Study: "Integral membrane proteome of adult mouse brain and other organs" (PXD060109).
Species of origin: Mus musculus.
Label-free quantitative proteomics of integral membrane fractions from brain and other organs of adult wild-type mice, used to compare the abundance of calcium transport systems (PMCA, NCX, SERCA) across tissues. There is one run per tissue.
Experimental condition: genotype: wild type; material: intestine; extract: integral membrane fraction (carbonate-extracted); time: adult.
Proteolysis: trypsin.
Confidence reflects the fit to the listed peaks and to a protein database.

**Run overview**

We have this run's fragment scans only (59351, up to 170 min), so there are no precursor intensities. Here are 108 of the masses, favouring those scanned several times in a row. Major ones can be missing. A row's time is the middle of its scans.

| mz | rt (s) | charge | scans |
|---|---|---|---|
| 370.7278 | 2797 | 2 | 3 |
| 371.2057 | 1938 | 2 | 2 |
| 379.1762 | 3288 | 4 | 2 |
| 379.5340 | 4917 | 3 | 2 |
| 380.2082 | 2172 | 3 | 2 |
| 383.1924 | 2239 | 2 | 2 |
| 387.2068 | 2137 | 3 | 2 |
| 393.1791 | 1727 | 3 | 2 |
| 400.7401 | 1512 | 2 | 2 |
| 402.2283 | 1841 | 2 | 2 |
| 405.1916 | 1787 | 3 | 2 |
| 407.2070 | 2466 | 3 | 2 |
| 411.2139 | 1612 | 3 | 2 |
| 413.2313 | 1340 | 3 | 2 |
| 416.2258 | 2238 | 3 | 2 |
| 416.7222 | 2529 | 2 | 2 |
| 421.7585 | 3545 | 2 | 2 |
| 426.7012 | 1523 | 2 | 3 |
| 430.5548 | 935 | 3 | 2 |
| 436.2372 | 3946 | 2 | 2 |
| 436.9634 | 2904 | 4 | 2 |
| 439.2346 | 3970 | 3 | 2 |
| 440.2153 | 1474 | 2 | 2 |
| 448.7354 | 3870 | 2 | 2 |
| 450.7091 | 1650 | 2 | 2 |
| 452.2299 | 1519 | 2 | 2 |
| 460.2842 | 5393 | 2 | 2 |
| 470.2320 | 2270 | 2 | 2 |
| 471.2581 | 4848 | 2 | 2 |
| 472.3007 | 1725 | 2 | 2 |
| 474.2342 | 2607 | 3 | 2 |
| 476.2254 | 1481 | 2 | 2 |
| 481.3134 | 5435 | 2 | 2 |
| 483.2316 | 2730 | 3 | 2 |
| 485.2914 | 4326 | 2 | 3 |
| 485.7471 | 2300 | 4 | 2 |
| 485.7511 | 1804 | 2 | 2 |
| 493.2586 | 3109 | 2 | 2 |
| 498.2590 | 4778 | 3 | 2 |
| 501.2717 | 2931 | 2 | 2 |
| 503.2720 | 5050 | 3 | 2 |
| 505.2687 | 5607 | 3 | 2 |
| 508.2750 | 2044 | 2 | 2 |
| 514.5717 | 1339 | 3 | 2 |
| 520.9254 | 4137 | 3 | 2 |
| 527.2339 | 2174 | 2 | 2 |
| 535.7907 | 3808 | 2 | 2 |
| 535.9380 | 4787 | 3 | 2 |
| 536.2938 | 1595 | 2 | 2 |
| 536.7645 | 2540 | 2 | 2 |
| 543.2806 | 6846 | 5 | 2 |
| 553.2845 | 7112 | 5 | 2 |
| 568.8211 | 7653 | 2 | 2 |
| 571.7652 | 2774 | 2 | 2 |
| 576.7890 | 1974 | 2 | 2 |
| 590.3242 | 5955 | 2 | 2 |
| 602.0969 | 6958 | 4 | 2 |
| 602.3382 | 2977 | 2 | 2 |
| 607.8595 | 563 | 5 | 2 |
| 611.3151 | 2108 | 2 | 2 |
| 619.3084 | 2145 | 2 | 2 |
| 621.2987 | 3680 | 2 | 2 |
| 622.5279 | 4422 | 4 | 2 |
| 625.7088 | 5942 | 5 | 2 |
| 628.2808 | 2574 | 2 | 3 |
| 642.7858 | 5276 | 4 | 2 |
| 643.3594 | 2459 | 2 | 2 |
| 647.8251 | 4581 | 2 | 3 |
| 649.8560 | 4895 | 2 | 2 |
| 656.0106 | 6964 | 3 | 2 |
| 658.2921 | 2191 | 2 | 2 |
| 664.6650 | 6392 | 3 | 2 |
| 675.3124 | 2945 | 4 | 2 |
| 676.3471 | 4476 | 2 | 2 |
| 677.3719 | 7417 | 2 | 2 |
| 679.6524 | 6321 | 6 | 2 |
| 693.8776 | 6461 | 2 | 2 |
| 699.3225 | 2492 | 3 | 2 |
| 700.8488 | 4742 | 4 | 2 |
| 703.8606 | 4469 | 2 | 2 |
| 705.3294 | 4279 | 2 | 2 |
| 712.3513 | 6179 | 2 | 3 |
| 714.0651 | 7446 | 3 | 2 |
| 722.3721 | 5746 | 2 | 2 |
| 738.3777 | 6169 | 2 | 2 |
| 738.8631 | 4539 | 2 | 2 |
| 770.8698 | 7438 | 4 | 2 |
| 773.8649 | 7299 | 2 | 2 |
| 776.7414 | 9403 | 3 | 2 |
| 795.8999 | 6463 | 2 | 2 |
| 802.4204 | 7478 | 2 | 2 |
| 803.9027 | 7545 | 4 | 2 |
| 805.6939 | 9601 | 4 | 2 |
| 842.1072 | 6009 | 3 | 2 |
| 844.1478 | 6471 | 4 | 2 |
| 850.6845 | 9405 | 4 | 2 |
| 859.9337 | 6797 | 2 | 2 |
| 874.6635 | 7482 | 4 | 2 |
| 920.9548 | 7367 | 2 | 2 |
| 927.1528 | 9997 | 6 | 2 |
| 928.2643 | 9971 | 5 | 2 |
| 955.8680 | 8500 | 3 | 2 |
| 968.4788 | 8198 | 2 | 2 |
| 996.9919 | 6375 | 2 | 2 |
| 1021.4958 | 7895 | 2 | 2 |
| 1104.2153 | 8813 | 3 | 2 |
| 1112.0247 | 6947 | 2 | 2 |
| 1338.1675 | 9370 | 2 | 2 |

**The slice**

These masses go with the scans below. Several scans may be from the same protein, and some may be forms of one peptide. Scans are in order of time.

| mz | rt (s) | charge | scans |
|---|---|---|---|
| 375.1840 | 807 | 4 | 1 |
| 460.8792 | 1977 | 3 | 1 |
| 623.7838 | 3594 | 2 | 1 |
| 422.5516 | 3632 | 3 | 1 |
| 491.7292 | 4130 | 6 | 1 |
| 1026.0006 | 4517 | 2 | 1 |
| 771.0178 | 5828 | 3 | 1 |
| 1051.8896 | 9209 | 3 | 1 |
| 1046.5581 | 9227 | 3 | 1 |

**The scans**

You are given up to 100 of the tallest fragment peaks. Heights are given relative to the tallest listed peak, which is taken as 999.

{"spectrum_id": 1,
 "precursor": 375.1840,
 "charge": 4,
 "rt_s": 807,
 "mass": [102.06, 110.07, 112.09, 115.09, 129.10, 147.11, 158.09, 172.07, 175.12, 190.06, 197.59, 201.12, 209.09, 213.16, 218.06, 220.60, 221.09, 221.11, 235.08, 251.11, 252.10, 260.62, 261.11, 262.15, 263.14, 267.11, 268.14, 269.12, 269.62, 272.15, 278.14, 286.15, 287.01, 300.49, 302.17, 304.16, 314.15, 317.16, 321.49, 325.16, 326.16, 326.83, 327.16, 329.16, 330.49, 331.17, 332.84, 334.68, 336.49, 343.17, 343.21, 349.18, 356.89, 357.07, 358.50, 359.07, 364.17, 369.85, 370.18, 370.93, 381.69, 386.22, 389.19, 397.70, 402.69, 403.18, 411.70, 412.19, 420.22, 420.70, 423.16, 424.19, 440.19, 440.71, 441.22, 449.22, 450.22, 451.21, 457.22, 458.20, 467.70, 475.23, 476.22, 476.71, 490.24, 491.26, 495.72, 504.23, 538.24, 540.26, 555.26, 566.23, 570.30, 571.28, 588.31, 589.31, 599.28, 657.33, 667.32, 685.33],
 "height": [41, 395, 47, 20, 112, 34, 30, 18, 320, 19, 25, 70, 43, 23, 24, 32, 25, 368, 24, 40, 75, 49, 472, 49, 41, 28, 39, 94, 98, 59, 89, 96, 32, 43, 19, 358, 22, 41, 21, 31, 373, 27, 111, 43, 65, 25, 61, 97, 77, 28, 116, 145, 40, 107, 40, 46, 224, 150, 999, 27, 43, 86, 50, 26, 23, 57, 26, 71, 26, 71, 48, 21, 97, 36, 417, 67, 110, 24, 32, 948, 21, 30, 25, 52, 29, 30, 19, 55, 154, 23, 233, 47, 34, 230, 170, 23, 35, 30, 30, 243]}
ID: ERPTDHRDAASSR
Estimated probability: 0.99
Peak annotations: {"y8-H2O++": 441.22, "immonium H": 110.07, "y1": 175.12, "y3": 349.18, "y8++": 450.22, "b2": 286.15, "b2-NH3": 269.12, "b8+++": 336.49, "b8++": 504.23, "y2": 262.15, "immonium R-NH3": 112.09, "y7++": 381.69, "y8+++": 300.49, "a1": 102.06, "b2-H2O": 268.14, "b5": 599.28, "y5": 491.26, "y1-NH3": 158.09, "y4": 420.22, "b8-NH3++": 495.72}
Probably mixed in: ERGDINHER (3+, m/z 375.85): y2 304.16, b4 458.20, y4 555.26, b5 571.28, b6 685.33

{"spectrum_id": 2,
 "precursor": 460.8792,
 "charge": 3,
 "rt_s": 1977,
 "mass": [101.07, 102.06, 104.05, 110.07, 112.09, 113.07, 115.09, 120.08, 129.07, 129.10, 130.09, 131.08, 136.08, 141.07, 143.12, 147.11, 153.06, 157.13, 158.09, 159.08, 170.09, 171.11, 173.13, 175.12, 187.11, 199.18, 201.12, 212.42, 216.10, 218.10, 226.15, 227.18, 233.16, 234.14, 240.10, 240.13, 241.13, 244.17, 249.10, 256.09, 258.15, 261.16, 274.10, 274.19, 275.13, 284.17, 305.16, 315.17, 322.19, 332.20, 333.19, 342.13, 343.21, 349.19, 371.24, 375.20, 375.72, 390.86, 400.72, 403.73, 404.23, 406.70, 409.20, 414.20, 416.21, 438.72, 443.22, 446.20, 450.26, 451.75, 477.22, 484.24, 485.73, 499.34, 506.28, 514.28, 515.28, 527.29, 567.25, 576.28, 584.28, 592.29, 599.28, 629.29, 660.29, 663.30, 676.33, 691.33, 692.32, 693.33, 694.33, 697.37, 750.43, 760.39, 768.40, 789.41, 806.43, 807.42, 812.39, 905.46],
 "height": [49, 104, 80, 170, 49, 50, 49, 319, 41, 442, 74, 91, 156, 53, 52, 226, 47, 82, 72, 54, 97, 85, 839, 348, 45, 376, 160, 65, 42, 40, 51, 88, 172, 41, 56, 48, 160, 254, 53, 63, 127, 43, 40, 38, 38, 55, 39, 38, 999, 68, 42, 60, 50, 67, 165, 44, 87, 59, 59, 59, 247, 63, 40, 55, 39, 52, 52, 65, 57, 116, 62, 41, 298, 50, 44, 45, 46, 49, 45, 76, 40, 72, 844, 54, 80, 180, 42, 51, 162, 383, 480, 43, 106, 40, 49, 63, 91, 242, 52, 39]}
ID: unknown

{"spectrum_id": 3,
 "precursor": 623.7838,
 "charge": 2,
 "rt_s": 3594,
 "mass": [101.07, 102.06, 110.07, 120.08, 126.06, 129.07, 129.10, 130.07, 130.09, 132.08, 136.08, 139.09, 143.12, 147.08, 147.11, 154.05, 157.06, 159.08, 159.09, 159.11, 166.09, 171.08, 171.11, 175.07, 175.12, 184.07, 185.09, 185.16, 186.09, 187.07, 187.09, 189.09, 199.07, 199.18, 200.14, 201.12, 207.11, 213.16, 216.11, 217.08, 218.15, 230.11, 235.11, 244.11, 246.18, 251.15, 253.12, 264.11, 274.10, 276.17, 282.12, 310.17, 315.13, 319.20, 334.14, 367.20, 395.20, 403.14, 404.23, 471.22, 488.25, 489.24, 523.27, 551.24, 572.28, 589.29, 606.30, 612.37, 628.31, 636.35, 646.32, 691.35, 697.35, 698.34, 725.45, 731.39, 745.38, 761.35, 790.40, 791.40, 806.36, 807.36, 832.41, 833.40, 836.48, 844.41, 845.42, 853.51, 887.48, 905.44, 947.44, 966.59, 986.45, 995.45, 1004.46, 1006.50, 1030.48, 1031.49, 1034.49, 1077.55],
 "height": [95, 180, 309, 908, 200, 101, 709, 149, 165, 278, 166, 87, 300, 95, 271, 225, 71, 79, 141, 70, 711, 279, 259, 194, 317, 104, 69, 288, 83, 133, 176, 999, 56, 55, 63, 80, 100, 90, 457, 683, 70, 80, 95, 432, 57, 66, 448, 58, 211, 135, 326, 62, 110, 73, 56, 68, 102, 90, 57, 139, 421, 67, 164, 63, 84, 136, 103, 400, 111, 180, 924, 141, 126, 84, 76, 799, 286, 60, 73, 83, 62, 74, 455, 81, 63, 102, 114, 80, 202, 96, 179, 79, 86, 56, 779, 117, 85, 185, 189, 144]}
ID: SEGEFKQTSSF
Estimated probability: 0.99
Peak annotations: {"a2": 189.09, "immonium F": 120.08, "y1": 166.09, "b2": 217.08, "y2": 253.12, "b3": 274.10, "immonium E": 102.06, "y6": 697.35, "y7": 844.41, "y2-H2O": 235.11, "immonium Q": 101.07, "b4": 403.14, "y9": 1030.48, "y5-H2O": 551.24, "b7": 806.36, "int(FKQ)": 404.23, "int(GEF)": 334.14, "b2-H2O": 199.07}

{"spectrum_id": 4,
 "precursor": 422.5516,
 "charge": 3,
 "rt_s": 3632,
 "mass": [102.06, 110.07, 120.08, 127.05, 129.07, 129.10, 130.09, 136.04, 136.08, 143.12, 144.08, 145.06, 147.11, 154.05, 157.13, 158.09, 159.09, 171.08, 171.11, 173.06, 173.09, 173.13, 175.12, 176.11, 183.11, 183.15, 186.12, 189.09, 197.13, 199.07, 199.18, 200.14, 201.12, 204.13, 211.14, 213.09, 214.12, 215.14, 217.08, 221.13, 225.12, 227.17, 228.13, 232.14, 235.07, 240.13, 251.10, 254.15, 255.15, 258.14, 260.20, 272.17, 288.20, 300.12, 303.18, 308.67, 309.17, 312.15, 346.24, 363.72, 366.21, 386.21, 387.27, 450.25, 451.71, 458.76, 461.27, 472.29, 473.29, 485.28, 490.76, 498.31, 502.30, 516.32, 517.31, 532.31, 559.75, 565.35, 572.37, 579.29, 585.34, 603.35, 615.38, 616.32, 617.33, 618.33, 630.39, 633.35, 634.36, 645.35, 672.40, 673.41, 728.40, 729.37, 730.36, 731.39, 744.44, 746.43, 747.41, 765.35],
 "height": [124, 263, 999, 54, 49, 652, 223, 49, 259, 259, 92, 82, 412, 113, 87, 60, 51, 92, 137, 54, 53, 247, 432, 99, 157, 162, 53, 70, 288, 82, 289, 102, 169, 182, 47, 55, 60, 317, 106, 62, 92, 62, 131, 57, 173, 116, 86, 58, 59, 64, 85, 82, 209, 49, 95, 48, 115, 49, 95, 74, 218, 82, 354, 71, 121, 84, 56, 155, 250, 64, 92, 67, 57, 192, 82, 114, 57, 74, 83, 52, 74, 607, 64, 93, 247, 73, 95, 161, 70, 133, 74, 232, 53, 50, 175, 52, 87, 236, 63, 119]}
ID: DGISM(ox)LTADAKK
Estimated probability: 0.90
Peak annotations: {"y1-H2O": 129.10, "y1": 147.11, "y1-NH3": 130.09, "y5": 532.31, "y3": 346.24, "y6-NH3": 616.32, "y9++": 490.76, "y9-CH4SO++": 458.76, "a2": 145.06, "a3": 258.14, "y4": 461.27, "b2": 173.06, "y6-NH3++": 308.67}

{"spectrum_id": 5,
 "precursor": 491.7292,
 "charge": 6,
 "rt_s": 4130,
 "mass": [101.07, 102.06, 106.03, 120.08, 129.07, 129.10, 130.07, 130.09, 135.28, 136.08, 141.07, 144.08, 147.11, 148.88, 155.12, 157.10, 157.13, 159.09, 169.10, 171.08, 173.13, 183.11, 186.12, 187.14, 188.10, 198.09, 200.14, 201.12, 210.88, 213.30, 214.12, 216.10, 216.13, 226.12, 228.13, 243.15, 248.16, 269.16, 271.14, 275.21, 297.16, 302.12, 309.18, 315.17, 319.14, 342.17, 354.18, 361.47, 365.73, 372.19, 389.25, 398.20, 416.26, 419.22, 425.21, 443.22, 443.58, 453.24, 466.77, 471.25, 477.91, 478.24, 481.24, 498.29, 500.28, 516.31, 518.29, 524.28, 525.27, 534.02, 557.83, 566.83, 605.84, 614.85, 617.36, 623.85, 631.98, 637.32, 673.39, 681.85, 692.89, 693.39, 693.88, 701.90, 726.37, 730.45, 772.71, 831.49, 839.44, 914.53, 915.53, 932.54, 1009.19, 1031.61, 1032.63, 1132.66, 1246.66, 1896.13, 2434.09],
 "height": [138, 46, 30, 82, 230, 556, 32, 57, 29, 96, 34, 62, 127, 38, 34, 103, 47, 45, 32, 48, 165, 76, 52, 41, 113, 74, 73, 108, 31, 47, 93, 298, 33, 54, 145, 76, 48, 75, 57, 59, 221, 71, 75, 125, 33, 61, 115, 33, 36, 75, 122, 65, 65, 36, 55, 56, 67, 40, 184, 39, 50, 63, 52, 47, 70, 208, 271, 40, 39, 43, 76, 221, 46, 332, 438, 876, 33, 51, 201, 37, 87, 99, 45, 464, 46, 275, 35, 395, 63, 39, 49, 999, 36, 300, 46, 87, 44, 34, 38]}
ID: not identified
Some peaks fit a peptide that may have been co-isolated: AGVNTVTTLVENKK (3+, m/z 491.95): b2 129.07, y1 147.11, b3 228.13, y2 275.21, b4 342.17, y3 389.25, b5 443.22, y4 518.29, y5 617.36, y6 730.45, y7 831.49, y8 932.54, y9 1031.61, y10 1132.66

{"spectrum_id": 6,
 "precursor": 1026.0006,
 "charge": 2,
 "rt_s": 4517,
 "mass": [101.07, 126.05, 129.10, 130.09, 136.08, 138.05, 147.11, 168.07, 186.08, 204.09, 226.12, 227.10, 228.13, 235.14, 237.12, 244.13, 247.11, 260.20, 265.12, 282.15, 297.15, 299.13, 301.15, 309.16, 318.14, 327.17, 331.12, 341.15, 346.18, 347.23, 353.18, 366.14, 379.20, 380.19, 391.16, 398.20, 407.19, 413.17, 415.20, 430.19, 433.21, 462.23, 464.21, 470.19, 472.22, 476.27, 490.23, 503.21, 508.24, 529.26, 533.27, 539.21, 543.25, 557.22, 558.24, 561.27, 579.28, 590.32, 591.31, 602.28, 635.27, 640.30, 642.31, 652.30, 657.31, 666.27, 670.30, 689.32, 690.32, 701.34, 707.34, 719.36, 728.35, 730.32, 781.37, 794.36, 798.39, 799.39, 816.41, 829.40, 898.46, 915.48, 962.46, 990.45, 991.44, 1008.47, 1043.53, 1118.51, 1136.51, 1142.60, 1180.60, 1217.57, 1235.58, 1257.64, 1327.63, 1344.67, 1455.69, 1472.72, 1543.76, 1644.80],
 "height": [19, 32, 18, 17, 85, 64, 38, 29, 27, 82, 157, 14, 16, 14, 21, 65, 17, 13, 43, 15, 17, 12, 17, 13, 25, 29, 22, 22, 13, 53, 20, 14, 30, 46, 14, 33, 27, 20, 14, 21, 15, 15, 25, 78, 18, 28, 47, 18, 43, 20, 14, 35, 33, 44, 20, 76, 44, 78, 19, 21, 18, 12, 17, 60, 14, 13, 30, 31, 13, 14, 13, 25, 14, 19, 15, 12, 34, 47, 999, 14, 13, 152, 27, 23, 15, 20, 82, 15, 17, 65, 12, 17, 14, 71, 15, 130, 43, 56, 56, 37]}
ID: GSVYTAQSDVQVPENESIK
Estimated probability: 0.99
Peak annotations: {"y7": 816.41, "b3-H2O": 226.12, "y8": 915.48, "y12": 1344.67, "immonium Y": 136.08, "y9": 1043.53, "int(PENE)": 470.19, "b6-H2O": 561.27, "y11": 1257.64, "y10": 1142.60, "b3": 244.13, "y13": 1472.72, "y14": 1543.76, "y3": 347.23, "b5-H2O": 490.23, "y7-NH3": 799.39, "b6": 579.28, "int(PENES)": 557.22, "y13-NH3": 1455.69, "int(YT)": 265.12, "b5": 508.24, "y1": 147.11, "y15": 1644.80, "y7-H2O": 798.39, "b7-H2O": 689.32, "a4": 379.20, "int(PENESI)": 670.30, "y4": 476.27, "b4": 407.19, "int(YTAQ)": 464.21, "y6": 719.36, "b10-H2O": 990.45, "int(QSD)": 331.12, "int(PEN)": 341.15, "int(QSDV)": 430.19, "int(YT-CO)": 237.12, "b10": 1008.47, "immonium Q": 101.07, "y1-H2O": 129.10, "y1-NH3": 130.09, "int(TAQ)": 301.15, "b11": 1136.51, "int(YT-H2O)": 247.11, "b12-H2O": 1217.57, "int(VQ)": 228.13, "y12-NH3": 1327.63, "b11-H2O": 1118.51, "b10-NH3": 991.44, "b12": 1235.58, "y13-NH3++": 728.35, "int(PE)": 227.10, "b7": 707.34, "y2": 260.20, "b8": 794.36}

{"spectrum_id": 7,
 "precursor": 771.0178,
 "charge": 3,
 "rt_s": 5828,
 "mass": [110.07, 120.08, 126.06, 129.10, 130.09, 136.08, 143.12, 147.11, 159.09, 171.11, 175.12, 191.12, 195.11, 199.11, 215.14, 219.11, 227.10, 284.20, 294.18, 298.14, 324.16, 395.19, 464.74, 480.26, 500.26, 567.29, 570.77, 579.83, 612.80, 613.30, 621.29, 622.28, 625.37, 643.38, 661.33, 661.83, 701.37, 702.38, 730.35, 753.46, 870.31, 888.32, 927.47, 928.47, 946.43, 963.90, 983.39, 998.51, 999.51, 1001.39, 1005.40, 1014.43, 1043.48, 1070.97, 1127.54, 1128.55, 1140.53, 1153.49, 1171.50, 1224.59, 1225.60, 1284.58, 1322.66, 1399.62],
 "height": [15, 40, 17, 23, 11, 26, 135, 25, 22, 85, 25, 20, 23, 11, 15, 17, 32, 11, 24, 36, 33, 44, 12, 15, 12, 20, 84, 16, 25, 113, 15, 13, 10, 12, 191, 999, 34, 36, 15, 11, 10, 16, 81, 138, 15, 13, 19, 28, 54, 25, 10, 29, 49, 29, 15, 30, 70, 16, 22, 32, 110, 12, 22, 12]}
ID: AVLTC(pam)SEHDGSPPSEYSWFK
Estimated probability: 0.70
Peak annotations: {"a2": 143.12, "b2": 171.11, "y9++": 570.77, "y9": 1140.53, "y8": 1043.48, "immonium F": 120.08, "y18++": 1070.97, "y17++": 1014.43, "immonium Y": 136.08, "y1": 147.11, "y2": 294.18, "y1-H2O": 129.10, "immonium W": 159.09, "b11": 1171.50, "y4": 567.29, "b11-H2O": 1153.49, "immonium H": 110.07, "y5": 730.35, "y7": 946.43, "y3": 480.26, "y16++": 963.90, "y11": 1284.58, "y12": 1399.62, "y1-NH3": 130.09, "b3": 284.20}

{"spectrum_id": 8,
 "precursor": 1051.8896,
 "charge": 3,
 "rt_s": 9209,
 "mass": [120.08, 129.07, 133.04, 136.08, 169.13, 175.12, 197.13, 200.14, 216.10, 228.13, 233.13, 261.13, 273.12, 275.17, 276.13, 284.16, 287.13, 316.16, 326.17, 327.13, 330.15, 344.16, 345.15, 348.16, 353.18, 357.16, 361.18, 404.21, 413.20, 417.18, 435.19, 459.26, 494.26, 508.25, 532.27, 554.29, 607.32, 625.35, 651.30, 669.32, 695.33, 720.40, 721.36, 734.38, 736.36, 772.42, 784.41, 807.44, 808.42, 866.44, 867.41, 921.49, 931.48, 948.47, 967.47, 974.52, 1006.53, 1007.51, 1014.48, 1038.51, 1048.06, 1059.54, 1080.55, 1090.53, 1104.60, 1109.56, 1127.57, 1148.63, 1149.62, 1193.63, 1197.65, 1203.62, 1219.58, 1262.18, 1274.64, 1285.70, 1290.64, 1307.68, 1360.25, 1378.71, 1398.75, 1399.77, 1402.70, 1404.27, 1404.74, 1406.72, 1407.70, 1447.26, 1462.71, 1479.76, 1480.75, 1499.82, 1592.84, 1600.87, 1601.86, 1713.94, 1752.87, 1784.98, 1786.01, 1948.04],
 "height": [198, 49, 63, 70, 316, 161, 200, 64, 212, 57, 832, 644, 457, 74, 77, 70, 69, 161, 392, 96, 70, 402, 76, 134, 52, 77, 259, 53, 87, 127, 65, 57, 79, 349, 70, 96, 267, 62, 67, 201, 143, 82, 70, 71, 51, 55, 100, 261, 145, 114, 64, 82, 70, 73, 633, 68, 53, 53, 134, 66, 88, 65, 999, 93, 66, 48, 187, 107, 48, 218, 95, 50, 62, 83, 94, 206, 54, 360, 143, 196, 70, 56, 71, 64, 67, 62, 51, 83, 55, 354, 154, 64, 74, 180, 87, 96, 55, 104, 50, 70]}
ID: M(ox)LSSPVESVLFYAITTLHNLLLYQEGAK
Estimated probability: 0.99
Peak annotations: {"a2": 233.13, "b2": 261.13, "int(PVE)": 326.17, "y11": 1285.70, "b2-CH4SO": 197.13, "immonium F": 120.08, "y14": 1600.87, "y7": 808.42, "y24++": 1360.25, "y6": 695.33, "b3": 348.16, "b4-H2O": 417.18, "y10": 1148.63, "y16": 1784.98, "y15": 1713.94, "y21++": 1197.65, "y18++": 1048.06, "int(SPVE)": 413.20, "y26++": 1447.26, "y22++": 1262.18, "y8": 921.49, "y3": 275.17, "y12": 1398.75, "y17": 1948.04, "y5": 532.27, "immonium Y": 136.08, "b3-CH4SO": 284.16, "b3-H2O": 330.15, "y17++": 974.52, "y19++": 1104.60, "b10": 1059.54, "b4": 435.19, "y2-H2O": 200.14, "y13": 1499.82, "int(PVESVL)": 625.35, "y4": 404.21}
Probably mixed in: SQGAPLDPTFLFQC(cam)ITANIIC(cam)SIVFGER (3+, m/z 1052.19): y1 175.12, b2 216.10, b3 273.12, b4 344.16, y3 361.18, y4 508.25, b6 554.29, y5 607.32, b7 669.32, y6 720.40, y7 807.44, y8 967.47, b10 1014.48, y9 1080.55, b11 1127.57, y10 1193.63, b12 1274.64, y11 1307.68, y12 1378.71, b13 1402.70, y13 1479.76, y14 1592.84, y15 1752.87

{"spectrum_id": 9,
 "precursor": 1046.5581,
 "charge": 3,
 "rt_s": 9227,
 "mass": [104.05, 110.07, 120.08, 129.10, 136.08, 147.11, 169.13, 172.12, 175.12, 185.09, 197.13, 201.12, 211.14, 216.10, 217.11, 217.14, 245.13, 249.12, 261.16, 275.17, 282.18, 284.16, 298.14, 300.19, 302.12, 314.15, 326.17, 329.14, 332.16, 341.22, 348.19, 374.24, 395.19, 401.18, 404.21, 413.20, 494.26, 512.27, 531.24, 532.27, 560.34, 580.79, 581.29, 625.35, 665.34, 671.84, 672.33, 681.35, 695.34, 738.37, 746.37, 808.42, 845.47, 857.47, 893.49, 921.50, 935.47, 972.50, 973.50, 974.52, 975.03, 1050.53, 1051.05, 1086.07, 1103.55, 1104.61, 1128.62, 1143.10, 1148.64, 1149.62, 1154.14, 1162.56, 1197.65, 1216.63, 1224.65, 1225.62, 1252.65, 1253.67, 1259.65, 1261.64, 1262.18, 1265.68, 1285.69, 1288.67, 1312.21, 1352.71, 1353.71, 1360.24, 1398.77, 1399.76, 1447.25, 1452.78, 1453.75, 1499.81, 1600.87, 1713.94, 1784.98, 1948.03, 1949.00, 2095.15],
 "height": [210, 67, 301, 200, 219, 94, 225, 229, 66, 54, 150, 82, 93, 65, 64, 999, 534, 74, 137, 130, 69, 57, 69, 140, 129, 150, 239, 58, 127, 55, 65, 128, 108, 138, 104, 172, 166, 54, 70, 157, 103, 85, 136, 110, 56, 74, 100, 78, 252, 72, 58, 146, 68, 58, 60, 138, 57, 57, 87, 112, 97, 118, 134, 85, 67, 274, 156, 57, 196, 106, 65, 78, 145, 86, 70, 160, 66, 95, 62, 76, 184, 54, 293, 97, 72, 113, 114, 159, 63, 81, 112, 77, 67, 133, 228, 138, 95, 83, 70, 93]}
Compared with scan 8, the neutral mass is about 15.99 Da lighter. The peaks in common include scan 8's y16, y17, y17++, y19++, y21++, y22++, y24++ and y26++. Moved by the same mass: scan 8's b2 to 245.13, b3 to 332.16.
ID: MLSSPVESVLFYAITTLHNLLLYQEGAK
Estimated probability: 0.99
Peak annotations: {"a2": 217.14, "b2": 245.13, "immonium F": 120.08, "y11": 1285.69, "y19++": 1104.61, "y6": 695.34, "int(PVE)": 326.17, "y14": 1600.87, "int(PV-CO)": 169.13, "immonium Y": 136.08, "immonium M": 104.05, "y1-H2O": 129.10, "y10": 1148.64, "y22++": 1262.18, "int(SPVE)": 413.20, "y24++": 1360.24, "y5": 532.27, "b3-H2O": 314.15, "int(PV)": 197.13, "y7": 808.42, "y21++": 1197.65, "int(SVL)": 300.19, "y15": 1713.94, "b4-H2O": 401.18, "y8": 921.50, "y13": 1499.81, "y3": 275.17, "b3": 332.16, "y26++": 1447.25, "y17++": 974.52, "int(PVESVL)": 625.35, "y4": 404.21, "y22-NH3++": 1253.67, "y16": 1784.98, "y1": 147.11, "y18": 2095.15, "y17": 1948.03, "y2-NH3": 201.12, "int(SVL-H2O)": 282.18, "immonium H": 110.07, "y20++": 1154.14, "int(YAI)": 348.19, "y12": 1398.77, "y15++": 857.47, "int(SPV)": 284.16, "int(NLL)": 341.22, "int(PVESV)": 512.27, "int(SP)": 185.09}

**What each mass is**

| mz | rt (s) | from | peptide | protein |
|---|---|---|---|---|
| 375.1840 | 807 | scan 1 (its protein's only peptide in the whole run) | ERPTDHRDAASSR | Coa8 (rests on one peptide) |
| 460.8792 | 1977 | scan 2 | unknown | - |
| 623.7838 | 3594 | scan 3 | SEGEFKQTSSF | F11r |
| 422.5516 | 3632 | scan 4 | DGISM(ox)LTADAKK | F11r |
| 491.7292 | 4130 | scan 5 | unknown | - |
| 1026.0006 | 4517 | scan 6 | GSVYTAQSDVQVPENESIK | F11r |
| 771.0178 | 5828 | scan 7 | AVLTC(pam)SEHDGSPPSEYSWFK (uncertain) | F11r, if the peptide is right |
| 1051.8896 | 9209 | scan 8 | M(ox)LSSPVESVLFYAITTLHNLLLYQEGAK | Jup |
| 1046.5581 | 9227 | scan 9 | MLSSPVESVLFYAITTLHNLLLYQEGAK | Jup |

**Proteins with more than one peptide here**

- Scans 3, 4 and 6: 3 peptides of Junctional adhesion molecule A (F11r, O88792). These scans cover residues 28-46, 168-179 and 288-298 of its 300 residues. Scan 7 may belong here too.